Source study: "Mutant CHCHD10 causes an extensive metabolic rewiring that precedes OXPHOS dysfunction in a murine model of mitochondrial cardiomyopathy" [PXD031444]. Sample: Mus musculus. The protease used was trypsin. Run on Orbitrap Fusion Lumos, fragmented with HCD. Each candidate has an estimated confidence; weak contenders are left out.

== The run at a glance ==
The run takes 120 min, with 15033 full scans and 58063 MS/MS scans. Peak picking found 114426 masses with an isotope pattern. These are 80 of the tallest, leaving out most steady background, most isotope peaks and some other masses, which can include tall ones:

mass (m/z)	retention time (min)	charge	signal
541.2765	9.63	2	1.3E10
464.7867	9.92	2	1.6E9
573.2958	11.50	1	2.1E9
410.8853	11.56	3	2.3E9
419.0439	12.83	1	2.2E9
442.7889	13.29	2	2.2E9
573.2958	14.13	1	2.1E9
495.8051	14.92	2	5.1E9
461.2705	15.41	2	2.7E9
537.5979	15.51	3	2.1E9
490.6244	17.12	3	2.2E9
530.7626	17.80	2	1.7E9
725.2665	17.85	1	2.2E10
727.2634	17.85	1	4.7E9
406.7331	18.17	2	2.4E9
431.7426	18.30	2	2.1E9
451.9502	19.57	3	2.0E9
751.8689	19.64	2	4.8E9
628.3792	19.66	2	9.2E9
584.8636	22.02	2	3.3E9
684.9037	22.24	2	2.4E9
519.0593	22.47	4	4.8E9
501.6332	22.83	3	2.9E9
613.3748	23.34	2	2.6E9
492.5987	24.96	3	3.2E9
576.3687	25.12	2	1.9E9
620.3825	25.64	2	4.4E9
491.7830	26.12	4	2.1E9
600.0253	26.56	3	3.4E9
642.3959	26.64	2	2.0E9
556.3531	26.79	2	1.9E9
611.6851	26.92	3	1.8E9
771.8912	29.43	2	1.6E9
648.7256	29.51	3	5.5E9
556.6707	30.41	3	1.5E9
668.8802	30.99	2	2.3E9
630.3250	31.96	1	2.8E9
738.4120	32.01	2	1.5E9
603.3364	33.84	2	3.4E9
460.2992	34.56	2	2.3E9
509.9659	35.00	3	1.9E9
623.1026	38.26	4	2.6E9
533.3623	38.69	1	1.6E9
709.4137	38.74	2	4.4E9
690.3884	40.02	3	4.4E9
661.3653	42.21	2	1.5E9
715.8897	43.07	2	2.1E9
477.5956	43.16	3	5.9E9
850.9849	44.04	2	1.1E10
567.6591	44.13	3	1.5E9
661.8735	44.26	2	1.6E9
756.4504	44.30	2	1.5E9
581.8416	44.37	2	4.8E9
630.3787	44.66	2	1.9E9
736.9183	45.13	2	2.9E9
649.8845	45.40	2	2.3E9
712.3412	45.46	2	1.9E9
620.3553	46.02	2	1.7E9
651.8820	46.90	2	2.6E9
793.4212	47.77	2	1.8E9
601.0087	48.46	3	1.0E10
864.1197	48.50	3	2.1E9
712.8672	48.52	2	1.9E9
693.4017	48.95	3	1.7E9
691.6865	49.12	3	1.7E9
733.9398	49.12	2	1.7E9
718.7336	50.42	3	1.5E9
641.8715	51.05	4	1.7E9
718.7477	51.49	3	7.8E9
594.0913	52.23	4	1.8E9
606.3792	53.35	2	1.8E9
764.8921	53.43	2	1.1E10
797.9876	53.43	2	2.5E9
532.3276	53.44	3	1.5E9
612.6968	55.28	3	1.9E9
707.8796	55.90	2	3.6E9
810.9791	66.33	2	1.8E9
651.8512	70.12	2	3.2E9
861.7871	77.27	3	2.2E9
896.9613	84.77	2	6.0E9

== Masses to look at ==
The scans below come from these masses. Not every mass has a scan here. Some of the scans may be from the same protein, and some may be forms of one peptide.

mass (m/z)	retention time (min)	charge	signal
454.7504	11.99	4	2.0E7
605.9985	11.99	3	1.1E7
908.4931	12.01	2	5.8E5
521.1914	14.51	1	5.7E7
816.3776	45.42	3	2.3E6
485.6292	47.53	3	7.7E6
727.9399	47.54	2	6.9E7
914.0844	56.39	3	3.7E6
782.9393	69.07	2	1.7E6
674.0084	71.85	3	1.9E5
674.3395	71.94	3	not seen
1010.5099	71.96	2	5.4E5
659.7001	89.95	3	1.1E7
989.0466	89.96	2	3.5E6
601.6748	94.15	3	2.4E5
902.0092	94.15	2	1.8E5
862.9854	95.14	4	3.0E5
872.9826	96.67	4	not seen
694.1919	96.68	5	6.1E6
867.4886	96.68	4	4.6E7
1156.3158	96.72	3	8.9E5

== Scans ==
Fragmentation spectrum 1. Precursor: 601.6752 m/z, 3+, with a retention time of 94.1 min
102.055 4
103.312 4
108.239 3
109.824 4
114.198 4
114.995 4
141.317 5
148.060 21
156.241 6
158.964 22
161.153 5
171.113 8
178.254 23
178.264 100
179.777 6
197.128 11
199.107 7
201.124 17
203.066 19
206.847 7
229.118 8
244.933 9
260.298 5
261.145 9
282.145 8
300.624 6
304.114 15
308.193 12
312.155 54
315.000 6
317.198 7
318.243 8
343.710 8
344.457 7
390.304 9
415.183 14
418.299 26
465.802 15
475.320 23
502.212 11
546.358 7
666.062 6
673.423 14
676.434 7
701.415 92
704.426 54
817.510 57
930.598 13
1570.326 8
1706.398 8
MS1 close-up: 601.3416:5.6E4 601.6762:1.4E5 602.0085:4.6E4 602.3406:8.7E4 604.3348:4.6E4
Leading candidate: (tmtpro)-QLSALIATEPVDIE
How sure: more likely than not, 75%
Runners-up: (tmtpro)-LQSALIATEPVDIE (less likely, 15%)
Two adjacent residues could be the other way round.
Source protein: Coiled-coil domain-containing protein 91 (Ccdc91, Q9D8L5), if the peptide is right
Identified fragments for the leading candidate: immonium E (102.055), y1 (148.060), y2 (261.145), b2 (546.358), a4 (676.434), b4 (704.426), b5 (817.510), b6 (930.598)

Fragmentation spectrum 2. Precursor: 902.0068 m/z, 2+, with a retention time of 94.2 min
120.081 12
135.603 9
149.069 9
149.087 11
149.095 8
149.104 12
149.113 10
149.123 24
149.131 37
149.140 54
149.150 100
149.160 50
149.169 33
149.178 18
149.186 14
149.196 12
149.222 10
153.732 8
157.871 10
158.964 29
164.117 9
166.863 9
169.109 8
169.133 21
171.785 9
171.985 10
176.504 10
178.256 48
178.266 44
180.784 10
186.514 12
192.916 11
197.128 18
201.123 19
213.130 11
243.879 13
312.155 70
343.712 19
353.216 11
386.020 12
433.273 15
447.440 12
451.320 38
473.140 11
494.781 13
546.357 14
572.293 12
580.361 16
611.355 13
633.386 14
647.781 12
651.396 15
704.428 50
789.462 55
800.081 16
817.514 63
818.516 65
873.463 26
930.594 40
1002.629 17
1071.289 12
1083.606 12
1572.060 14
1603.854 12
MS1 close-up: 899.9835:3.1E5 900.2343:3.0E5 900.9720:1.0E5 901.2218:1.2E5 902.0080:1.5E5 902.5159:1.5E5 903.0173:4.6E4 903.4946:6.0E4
Leading candidate: (tmtpro)-QLSALIATEPVDIE
How sure: highly likely, 90%
Runners-up: none
Source protein: Coiled-coil domain-containing protein 91 (Ccdc91, Q9D8L5)
Identified fragments: b1 (433.273), b2 (546.357), y5 (572.293), b3 (633.386), b4 (704.428), b5 (817.514), b5 isotope (818.516), b6 (930.594)

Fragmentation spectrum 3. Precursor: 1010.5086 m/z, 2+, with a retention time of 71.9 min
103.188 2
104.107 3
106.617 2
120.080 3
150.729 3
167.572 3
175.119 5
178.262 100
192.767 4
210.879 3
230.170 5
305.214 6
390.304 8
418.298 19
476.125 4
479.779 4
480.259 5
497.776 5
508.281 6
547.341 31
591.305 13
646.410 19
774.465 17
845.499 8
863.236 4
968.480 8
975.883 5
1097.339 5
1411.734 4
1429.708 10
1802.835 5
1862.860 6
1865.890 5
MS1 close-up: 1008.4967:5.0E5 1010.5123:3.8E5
Leading candidate: (tmtpro)-NGDVSQFPYVEFTGR
How sure: highly likely, 90%
Runners-up: none
Source protein: Transmembrane protein 106B (Tmem106b, Q80X71)
Identified fragments: immonium F (120.080), y1 (175.119), whole tag (305.214), y4 (480.259), b3 (591.305), y8 (968.480), y12 (1429.708)

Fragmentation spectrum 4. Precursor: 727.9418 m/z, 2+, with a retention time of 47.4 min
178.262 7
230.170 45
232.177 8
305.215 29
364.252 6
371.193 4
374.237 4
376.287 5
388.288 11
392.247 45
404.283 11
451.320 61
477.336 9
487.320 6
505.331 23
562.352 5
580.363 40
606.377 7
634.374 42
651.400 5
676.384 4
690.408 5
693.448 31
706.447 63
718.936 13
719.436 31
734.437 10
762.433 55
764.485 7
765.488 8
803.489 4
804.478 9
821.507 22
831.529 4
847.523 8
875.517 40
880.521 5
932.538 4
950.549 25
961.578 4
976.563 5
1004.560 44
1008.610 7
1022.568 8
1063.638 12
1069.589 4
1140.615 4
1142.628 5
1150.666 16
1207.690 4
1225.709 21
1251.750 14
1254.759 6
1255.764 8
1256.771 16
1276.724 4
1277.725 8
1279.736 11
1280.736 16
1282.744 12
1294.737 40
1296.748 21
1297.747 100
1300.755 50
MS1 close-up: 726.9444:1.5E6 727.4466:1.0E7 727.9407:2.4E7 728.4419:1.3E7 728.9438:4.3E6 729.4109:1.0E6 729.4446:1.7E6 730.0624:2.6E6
Leading candidate: (tmtpro)-SIEQLEK(tmtpro)
How sure: highly likely, 90%
Runners-up: none
Source protein: Glycerol-3-phosphate dehydrogenase [NAD(+)], cytoplasmic (Gpd1, P13707)
Identified fragments: whole tag (305.215), a1 (364.252), IEQ internal (371.193), b1 (392.247), y1 (451.320), a2 (477.336), b2-H2O (487.320), b2 (505.331), y2-H2O (562.352), y2 (580.363), a3 (606.377), b3 (634.374), y3 (693.448), precursor-H2O^2+ (718.936), a4 (734.437), b4 (762.433), y4-H2O (803.489), y4-NH3 (804.478), y4 (821.507), a5 (847.523), b5 (875.517), y5-H2O (932.538), y5 (950.549), a6 (976.563), b6 (1004.560), y6 (1063.638)

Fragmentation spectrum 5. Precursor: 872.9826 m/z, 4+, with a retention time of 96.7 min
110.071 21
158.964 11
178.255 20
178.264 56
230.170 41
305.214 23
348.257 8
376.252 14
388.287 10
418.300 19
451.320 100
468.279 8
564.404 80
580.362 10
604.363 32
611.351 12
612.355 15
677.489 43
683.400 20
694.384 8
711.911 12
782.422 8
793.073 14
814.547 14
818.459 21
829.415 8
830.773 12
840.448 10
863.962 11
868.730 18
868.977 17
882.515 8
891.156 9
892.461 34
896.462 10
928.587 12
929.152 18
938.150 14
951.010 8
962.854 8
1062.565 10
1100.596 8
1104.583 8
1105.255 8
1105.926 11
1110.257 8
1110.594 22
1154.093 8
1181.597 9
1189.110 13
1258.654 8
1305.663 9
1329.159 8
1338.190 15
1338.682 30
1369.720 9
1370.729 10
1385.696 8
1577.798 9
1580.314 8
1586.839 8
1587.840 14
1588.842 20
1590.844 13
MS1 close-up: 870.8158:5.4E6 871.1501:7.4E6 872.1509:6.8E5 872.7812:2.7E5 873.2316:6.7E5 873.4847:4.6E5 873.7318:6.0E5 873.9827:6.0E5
Leading candidate: (tmtpro)-LADVDK(tmtpro)DGLLDDEEFALANHLIK(tmtpro) with a sodium ion in place of a proton (+21.982 Da); the site is not settled
How sure: highly likely, 90%
Runners-up: none
Source protein: EH domain-containing protein 1 (Ehd1, Q9WVK4)
Identified fragments: immonium H (110.071), whole tag (305.214), b1 (418.300), y1 (451.320), y2 (564.404), b3 (604.363), y3 (677.489), b7^2+ (683.400), b8^2+ (711.911), y4 (814.547), b5 (818.459), precursor-NH3^4+ (868.730), precursor-NH3^4+ isotope (868.977), b11^2+ (882.515), y18^3+ (891.156), y5 (928.587), b20^3+ (938.150), b12^2+ (951.010), y16^2+ (1062.565), b16^2+ (1189.110), b19^2+ (1338.190), b19^2+ isotope (1338.682)

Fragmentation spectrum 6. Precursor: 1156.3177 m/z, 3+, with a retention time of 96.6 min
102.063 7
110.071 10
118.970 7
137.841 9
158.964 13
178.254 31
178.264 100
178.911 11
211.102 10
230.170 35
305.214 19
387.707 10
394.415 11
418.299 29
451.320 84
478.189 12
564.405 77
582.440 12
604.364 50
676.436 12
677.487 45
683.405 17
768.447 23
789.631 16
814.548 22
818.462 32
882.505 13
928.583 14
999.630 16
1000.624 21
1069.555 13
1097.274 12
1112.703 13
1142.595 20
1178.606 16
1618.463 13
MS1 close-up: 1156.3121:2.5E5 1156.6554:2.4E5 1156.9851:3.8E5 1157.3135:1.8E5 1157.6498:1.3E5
Relative to scan 5, the neutral mass is about 21.97 Da lighter. Recurring here: scan 5's b5, b7^2+, b11^2+, y1, y2, y3, y4 and y5.
Leading candidate: (tmtpro)-LADVDK(tmtpro)DGLLDDEEFALANHLIK(tmtpro)
How sure: almost certain, 99%
Runners-up: none
Source protein: EH domain-containing protein 1 (Ehd1, Q9WVK4)
Identified fragments: immonium H (110.071), whole tag (305.214), b1 (418.299), y1 (451.320), y2 (564.405), b3 (604.364), y3 (677.487), b7^2+ (683.405), b9^2+ (768.447), y4 (814.548), b5 (818.462), b11^2+ (882.505), y5 (928.583), y6 (999.630), y7 (1112.703), b15^2+ (1142.595)

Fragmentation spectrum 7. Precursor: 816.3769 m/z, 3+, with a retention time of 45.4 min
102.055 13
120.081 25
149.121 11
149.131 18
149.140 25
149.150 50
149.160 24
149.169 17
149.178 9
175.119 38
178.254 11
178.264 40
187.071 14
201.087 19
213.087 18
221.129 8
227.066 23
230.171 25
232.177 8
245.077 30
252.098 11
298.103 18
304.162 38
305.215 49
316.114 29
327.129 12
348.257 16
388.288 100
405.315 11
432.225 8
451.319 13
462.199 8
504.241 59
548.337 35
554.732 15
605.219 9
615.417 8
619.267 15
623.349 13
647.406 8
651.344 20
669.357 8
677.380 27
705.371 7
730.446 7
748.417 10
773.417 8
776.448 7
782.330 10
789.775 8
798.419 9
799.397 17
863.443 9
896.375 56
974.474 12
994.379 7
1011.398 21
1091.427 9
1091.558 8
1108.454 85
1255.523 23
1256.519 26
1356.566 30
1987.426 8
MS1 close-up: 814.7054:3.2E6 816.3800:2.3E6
Leading candidate: EDAEDK(tmtpro)VTFPDNYDAEER
How sure: almost certain, 99%
Runners-up: none
Source protein: Inactive ADP-ribosyltransferase ARH2 (Adprhl1, Q8BGK2)
Identified fragments: a1 (102.055), immonium F (120.081), y1 (175.119), DA internal (187.071), AE internal (201.087), PD internal (213.087), b2-H2O (227.066), b2 (245.077), b3-H2O (298.103), y2 (304.162), whole tag (305.215), b3 (316.114), PDN internal (327.129), y4 (504.241), DK(tmtpro) internal (548.337), y9^2+ (554.732), PDNYD internal (605.219), y5 (619.267), DK(tmtpro)V internal (647.406), EDK(tmtpro) internal (677.380), AEDK(tmtpro) internal (748.417), EDK(tmtpro)V internal (776.448), y6 (782.330), y7 (896.375), b6-H2O (974.474), y8-NH3 (994.379), y8 (1011.398), y9-NH3 (1091.427), b7 (1091.558), y9 (1108.454), y10 (1255.523), y10 isotope (1256.519), y11 (1356.566)

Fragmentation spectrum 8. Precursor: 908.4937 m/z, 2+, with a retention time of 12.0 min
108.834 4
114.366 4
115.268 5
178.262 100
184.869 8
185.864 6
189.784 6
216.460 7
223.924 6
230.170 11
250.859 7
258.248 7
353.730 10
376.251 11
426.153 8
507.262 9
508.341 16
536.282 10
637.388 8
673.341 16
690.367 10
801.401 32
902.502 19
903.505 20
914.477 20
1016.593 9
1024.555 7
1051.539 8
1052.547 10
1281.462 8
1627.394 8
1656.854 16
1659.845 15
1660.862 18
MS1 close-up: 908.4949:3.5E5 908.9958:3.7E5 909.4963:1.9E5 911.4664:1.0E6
Leading candidate: (tmtpro)-AC(cam)HQLHQEGK(tmtpro)
How sure: almost certain, 99%
Runners-up: none
Source protein: Aflatoxin B1 aldehyde reductase member 2 (Akr7a2, Q8CG76)
Identified fragments: b1 (376.251), C(cam)HQ internal (426.153), y2 (508.341), b2 (536.282), y3 (637.388), b3 (673.341), b4 (801.401), y5 (902.502), y5 isotope (903.505), b5 (914.477), b6 (1051.539), b6 isotope (1052.547)

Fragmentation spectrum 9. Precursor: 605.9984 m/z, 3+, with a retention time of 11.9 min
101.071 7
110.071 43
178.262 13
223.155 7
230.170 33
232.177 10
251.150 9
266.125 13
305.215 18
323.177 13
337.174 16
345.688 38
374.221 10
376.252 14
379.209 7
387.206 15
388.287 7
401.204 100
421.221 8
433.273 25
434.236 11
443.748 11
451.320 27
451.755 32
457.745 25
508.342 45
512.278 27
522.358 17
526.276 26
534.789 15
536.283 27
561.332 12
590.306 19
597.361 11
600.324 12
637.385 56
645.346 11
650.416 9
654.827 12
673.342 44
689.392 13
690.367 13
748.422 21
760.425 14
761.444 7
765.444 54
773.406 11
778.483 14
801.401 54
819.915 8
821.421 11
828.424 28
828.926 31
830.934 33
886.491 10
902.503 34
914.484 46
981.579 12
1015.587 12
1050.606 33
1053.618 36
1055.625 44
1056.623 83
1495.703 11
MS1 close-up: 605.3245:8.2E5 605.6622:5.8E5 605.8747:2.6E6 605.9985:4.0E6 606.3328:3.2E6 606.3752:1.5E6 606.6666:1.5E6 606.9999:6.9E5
Same neutral mass as scan 8, in a different charge state and at about the same time. The peaks in common include that scan's b1, b2, b3, b4, b5, y2, y3 and y5.
Leading candidate: (tmtpro)-AC(cam)HQLHQEGK(tmtpro)
How sure: almost certain, 99%
Runners-up: none
Source protein: Aflatoxin B1 aldehyde reductase member 2 (Akr7a2, Q8CG76)
Identified fragments: immonium Q (101.071), immonium H (110.071), LH-CO internal (223.155), LH internal (251.150), HQ internal (266.125), whole tag (305.215), b3^2+ (337.174), y4-H2O^2+ (374.221), b1 (376.252), HQL internal (379.209), b4^2+ (401.204), y1 (451.320), y5^2+ (451.755), b5^2+ (457.745), y2 (508.342), b6^2+ (526.276), b2 (536.283), b7^2+ (590.306), precursor-NH3^3+ (600.324), y3 (637.385), a3 (645.346), b8^2+ (654.827), b3 (673.342), y4-NH3 (748.422), y4 (765.444), a4 (773.406), b4 (801.401), a5 (886.491), y5 (902.503), b5 (914.484), y6 (1015.587)

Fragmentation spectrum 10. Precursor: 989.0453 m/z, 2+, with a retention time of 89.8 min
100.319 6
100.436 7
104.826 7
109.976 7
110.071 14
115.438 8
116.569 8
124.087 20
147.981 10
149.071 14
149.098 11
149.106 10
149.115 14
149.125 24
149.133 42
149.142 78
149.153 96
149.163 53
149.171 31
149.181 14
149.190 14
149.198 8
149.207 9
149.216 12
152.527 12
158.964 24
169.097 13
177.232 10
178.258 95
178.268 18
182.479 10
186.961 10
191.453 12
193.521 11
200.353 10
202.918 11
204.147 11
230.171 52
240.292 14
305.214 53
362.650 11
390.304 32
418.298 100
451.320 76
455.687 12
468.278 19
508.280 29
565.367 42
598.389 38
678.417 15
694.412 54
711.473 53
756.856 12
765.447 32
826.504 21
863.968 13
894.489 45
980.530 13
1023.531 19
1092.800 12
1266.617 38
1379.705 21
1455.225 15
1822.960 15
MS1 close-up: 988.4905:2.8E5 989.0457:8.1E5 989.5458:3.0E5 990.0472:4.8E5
Leading candidate: (tmtpro)-LFEAEEQDLFK(tmtpro)
How sure: almost certain, 99%
Runners-up: none
Source protein: EH domain-containing protein 1 (Ehd1, Q9WVK4)
Identified fragments: whole tag (305.214), a1 (390.304), b1 (418.298), y1 (451.320), b2 (565.367), y2 (598.389), b3 (694.412), y3 (711.473), b4 (765.447), y4 (826.504), b5 (894.489), precursor-NH3^2+ (980.530), b6 (1023.531), b8 (1266.617), b9 (1379.705)

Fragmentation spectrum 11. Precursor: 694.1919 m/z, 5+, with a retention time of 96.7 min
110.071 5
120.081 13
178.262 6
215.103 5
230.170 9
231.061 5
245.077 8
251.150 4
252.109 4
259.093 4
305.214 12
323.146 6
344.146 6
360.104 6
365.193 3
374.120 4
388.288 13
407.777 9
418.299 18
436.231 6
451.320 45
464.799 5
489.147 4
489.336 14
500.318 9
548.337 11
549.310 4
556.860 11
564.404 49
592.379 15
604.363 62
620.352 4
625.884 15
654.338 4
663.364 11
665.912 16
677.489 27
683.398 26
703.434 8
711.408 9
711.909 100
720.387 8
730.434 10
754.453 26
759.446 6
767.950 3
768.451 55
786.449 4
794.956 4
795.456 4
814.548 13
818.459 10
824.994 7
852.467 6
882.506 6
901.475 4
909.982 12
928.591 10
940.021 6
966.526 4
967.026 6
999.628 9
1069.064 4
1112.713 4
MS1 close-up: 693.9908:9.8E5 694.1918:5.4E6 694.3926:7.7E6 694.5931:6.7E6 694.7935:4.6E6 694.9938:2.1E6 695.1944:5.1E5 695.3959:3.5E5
The same neutral mass as scan 6, in a different charge state and at about the same time. Shared peaks include that scan's b11^2+, y1, y2, y3, y4, y5, y6 and y7.
Leading candidate: (tmtpro)-LADVDK(tmtpro)DGLLDDEEFALANHLIK(tmtpro)
How sure: almost certain, 99%
Runners-up: none
Source protein: EH domain-containing protein 1 (Ehd1, Q9WVK4)
Identified fragments: immonium H (110.071), immonium F (120.081), DV internal (215.103), DD internal (231.061), DE internal (245.077), HL internal (251.150), NH internal (252.109), EE internal (259.093), whole tag (305.214), ANH internal (323.146), LDD internal (344.146), DDE internal (360.104), NHL internal (365.193), DEE internal (374.120), y4^2+ (407.777), b1 (418.299), LANH internal (436.231), y1 (451.320), y5^2+ (464.799), DDEE internal (489.147), b2 (489.336), y6^2+ (500.318), DK(tmtpro) internal (548.337), y7^2+ (556.860), y2 (564.404), y8^2+ (592.379), b3 (604.363), b6^2+ (625.884), DK(tmtpro)D internal (663.364), y9^2+ (665.912), y3 (677.489), b7^2+ (683.398), b4 (703.434), b8^2+ (711.909), DK(tmtpro)DG internal (720.387), y10^2+ (730.434), b9-H2O^2+ (759.446), b9^2+ (768.451), y11-NH3^2+ (786.449), y11^2+ (794.956), y11^2+ isotope (795.456), y4 (814.548), b5 (818.459), b10^2+ (824.994), y12^2+ (852.467), b11^2+ (882.506), y13-NH3^2+ (901.475), y13^2+ (909.982), y5 (928.591), b12^2+ (940.021), y14^2+ (966.526), y14^2+ isotope (967.026), y6 (999.628), b14^2+ (1069.064), y7 (1112.713)

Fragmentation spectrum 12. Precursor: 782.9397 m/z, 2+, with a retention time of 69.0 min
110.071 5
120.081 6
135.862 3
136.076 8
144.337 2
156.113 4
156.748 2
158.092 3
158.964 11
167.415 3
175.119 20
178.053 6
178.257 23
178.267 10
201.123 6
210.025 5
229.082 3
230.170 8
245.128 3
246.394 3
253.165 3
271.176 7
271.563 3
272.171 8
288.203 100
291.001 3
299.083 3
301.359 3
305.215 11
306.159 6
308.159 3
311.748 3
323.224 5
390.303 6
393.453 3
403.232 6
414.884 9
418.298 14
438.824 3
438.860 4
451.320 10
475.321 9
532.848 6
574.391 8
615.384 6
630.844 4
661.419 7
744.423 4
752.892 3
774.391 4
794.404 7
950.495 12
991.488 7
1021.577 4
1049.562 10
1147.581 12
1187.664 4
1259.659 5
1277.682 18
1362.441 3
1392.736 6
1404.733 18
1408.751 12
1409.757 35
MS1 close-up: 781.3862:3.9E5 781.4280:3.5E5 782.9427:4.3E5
Leading candidate: (tmtpro)-LGVSC(cam)EVIDLR
How sure: almost certain, 99%
Runners-up: none
Source protein: 2-oxoisovalerate dehydrogenase subunit beta, mitochondrial (Bckdhb, Q6P3A8)
Identified fragments: y1-NH3 (158.092), y1 (175.119), y2-NH3 (271.176), y2 (288.203), whole tag (305.215), a1 (390.303), y3 (403.232), b1 (418.298), b2 (475.321), b3 (574.391), y5 (615.384), b4 (661.419), y6 (744.423), b6 (950.495), y8 (991.488), b7 (1049.562), y10 (1147.581), b9-H2O (1259.659), b9 (1277.682)

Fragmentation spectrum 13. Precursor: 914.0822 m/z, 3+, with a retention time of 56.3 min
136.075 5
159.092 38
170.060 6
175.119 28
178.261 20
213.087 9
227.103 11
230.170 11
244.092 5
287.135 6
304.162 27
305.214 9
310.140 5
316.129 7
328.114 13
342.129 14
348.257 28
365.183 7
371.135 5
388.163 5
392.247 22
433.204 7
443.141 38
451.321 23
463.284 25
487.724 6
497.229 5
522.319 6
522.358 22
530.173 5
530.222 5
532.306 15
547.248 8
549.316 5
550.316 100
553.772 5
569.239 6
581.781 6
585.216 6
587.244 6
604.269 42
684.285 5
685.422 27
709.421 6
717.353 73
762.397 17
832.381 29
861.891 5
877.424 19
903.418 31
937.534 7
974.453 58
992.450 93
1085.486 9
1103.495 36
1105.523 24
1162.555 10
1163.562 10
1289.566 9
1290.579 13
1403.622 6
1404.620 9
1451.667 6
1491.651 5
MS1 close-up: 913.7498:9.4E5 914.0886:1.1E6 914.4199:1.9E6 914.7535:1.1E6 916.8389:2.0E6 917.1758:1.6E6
Leading candidate: (tmtpro)-SASPDDDLGSSNWEAADLGNEER as its M+1 isotope
How sure: more likely than not, 80%
Runners-up: (tmtpro)-SASPDDDLGSSN(deam)WEAADLGNEER (less likely, 5%)
Deamidation and a 13C precursor both add about 1 Da.
Source protein: Small acidic protein (Smap, Q9R0P4)
Identified fragments for the leading candidate: immonium W (159.092), y1 (175.119), PD internal (213.087), NE internal (244.092), y2-NH3 (287.135), y2 (304.162), whole tag (305.214), WE internal (316.129), PDD internal (328.114), SNW internal (388.163), b1 (392.247), y3 (433.204), PDDD internal (443.141), b2 (463.284), a3 (522.319), y4-NH3 (530.222), b3-H2O (532.306), y4 (547.248), b3 (550.316), y5-NH3 (587.244), y5 (604.269), y6 (717.353), b5 (762.397), y7 (832.381), b6 (877.424), y8 (903.418), y9 (974.453), b7 (992.450), y10-H2O (1085.486), y10 (1103.495), b9 (1162.555), b9 isotope (1163.562), y11 (1289.566), y11 isotope (1290.579), y12 (1403.622), y12 isotope (1404.620)

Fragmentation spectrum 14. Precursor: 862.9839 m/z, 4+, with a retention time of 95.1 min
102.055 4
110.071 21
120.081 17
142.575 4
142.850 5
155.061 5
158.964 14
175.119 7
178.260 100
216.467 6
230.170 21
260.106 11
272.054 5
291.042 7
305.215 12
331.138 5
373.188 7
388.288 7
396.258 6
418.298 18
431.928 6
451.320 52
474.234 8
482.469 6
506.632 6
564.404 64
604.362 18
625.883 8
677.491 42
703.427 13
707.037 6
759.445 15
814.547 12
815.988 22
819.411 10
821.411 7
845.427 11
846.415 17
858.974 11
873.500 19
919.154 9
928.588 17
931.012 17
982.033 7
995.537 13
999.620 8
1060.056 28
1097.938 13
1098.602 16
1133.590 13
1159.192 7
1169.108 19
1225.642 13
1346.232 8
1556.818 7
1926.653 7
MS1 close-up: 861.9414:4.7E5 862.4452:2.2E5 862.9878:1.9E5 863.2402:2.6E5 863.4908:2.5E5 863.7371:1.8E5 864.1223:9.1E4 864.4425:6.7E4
Relative to scan 11, this peptide measures about 18.02 Da lighter. Recurring here: that scan's b4, b6^2+, y1, y2, y3, y4, y5 and y6. Moved by the same mass, divided by the ion's charge: scan 11's b9^2+ to 759.445, b10^2+ to 815.988, b11^2+ to 873.500, b12^2+ to 931.012, b14^2+ to 1060.056.
Leading candidate: (tmtpro)-LADVDK(tmtpro)D(-h2o)GLLDDEEFALANHLIK(tmtpro)
How sure: more likely than not, 80%
Runners-up: (tmtpro)-LADVD(-h2o)K(tmtpro)DGLLDDEEFALANHLIK(tmtpro) (less likely, 5%)
The peaks do not settle the modification site.
Source protein: EH domain-containing protein 1 (Ehd1, Q9WVK4)
Identified fragments for the leading candidate: immonium E (102.055), immonium H (110.071), immonium F (120.081), whole tag (305.215), b1 (418.298), y1 (451.320), y2 (564.404), b3 (604.362), b6^2+ (625.883), y3 (677.491), b4 (703.427), b9^2+ (759.445), y4 (814.547), b10^2+ (815.988), b11^2+ (873.500), y5 (928.588), b12^2+ (931.012), b13^2+ (995.537), y6 (999.620), b14^2+ (1060.056), b15^2+ (1133.590), b16^2+ (1169.108), b17^2+ (1225.642)

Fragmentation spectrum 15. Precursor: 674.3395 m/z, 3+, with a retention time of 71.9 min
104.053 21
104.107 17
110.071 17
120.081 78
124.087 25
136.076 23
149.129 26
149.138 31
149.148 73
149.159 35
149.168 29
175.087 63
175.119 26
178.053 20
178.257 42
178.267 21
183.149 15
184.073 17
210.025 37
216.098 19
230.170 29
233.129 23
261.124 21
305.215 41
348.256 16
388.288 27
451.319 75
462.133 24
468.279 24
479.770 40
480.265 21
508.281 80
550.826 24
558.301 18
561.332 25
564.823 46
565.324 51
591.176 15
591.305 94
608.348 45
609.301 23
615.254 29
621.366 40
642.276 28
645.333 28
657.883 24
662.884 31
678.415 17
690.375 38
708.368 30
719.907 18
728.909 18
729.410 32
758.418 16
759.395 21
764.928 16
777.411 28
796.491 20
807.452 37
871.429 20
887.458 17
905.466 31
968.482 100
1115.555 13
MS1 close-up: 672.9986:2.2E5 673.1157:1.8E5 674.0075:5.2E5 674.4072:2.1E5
Leading candidate: (tmtpro)-NGDVSQFPYVEFTGR as its M+1 isotope
How sure: highly likely, 90%
Runners-up: none
Source protein: Transmembrane protein 106B (Tmem106b, Q80X71)
Identified fragments: immonium F (120.081), immonium Y (136.076), y1 (175.119), whole tag (305.215), b3 (591.305), y5 (609.301), b4 (690.375), y6 (708.368), b5-H2O (759.395), b5 (777.411), y7 (871.429), b6-H2O (887.458), b6 (905.466), y8 (968.482), y9 (1115.555)

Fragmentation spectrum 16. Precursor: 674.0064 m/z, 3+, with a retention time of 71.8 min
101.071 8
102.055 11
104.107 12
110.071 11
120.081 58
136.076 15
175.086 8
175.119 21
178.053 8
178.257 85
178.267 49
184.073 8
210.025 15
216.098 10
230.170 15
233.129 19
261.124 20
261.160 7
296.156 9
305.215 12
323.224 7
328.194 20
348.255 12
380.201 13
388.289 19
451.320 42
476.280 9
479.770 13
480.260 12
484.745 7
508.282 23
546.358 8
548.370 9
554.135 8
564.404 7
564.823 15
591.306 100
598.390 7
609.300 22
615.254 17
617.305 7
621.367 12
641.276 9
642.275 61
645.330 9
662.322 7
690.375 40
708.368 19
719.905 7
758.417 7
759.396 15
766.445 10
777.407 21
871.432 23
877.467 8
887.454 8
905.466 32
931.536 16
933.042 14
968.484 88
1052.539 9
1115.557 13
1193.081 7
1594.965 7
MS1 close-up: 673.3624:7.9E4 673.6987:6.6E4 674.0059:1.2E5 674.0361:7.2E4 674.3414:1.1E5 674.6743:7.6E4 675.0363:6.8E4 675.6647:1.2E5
Same neutral mass as scan 3, at another charge and at about the same time. Recurring here: that scan's b3, y1, y4 and y8.
Leading candidate: (tmtpro)-NGDVSQFPYVEFTGR
How sure: almost certain, 99%
Runners-up: none
Source protein: Transmembrane protein 106B (Tmem106b, Q80X71)
Identified fragments: immonium Q (101.071), immonium E (102.055), immonium F (120.081), immonium Y (136.076), y1 (175.119), SQ internal (216.098), PY-CO internal (233.129), PY internal (261.124), whole tag (305.215), b2 (476.280), y4 (480.260), y8^2+ (484.745), b3 (591.306), y5 (609.300), b4 (690.375), y6 (708.368), b5-H2O (759.396), b5 (777.407), y7 (871.432), a6 (877.467), b6-H2O (887.454), b6 (905.466), y8 (968.484), b7 (1052.539), y9 (1115.557)

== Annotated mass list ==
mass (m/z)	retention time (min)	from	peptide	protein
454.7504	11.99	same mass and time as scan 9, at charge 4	(tmtpro)-AC(cam)HQLHQEGK(tmtpro)	Akr7a2
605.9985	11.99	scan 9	(tmtpro)-AC(cam)HQLHQEGK(tmtpro)	Akr7a2
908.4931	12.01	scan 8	(tmtpro)-AC(cam)HQLHQEGK(tmtpro)	Akr7a2
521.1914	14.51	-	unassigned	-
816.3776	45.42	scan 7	EDAEDK(tmtpro)VTFPDNYDAEER	Adprhl1
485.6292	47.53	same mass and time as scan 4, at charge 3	(tmtpro)-SIEQLEK(tmtpro)	Gpd1
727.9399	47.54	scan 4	(tmtpro)-SIEQLEK(tmtpro)	Gpd1
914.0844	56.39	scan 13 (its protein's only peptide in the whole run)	(tmtpro)-SASPDDDLGSSNWEAADLGNEER as its M+1 isotope (uncertain)	Smap (rests on one peptide)
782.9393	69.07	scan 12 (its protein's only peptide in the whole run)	(tmtpro)-LGVSC(cam)EVIDLR	Bckdhb (rests on one peptide)
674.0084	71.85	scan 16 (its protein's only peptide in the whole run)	(tmtpro)-NGDVSQFPYVEFTGR	Tmem106b (rests on one peptide)
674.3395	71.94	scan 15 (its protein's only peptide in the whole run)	(tmtpro)-NGDVSQFPYVEFTGR as its M+1 isotope	Tmem106b (rests on one peptide)
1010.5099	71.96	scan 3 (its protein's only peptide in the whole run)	(tmtpro)-NGDVSQFPYVEFTGR	Tmem106b (rests on one peptide)
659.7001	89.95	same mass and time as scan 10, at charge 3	(tmtpro)-LFEAEEQDLFK(tmtpro)	Ehd1
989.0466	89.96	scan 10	(tmtpro)-LFEAEEQDLFK(tmtpro)	Ehd1
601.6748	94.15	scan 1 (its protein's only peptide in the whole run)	(tmtpro)-QLSALIATEPVDIE (uncertain)	Ccdc91, if the peptide is right (rests on one peptide)
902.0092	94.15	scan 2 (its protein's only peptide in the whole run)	(tmtpro)-QLSALIATEPVDIE	Ccdc91 (rests on one peptide)
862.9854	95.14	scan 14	(tmtpro)-LADVDK(tmtpro)D(-h2o)GLLDDEEFALANHLIK(tmtpro) (site uncertain)	Ehd1
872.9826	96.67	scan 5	(tmtpro)-LADVDK(tmtpro)DGLLDDEEFALANHLIK(tmtpro) and a sodium ion in place of a proton (+21.982 Da), position not fixed by the fragments	Ehd1
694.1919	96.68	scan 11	(tmtpro)-LADVDK(tmtpro)DGLLDDEEFALANHLIK(tmtpro)	Ehd1
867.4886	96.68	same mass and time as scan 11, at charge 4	(tmtpro)-LADVDK(tmtpro)DGLLDDEEFALANHLIK(tmtpro)	Ehd1
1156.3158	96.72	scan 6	(tmtpro)-LADVDK(tmtpro)DGLLDDEEFALANHLIK(tmtpro)	Ehd1

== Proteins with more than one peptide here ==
- Scans 5, 6, 10, 11 and 14: 2 peptides of EH domain-containing protein 1 (Ehd1, Q9WVK4). These scans cover residues 270-280 and 487-509 of its 534 residues.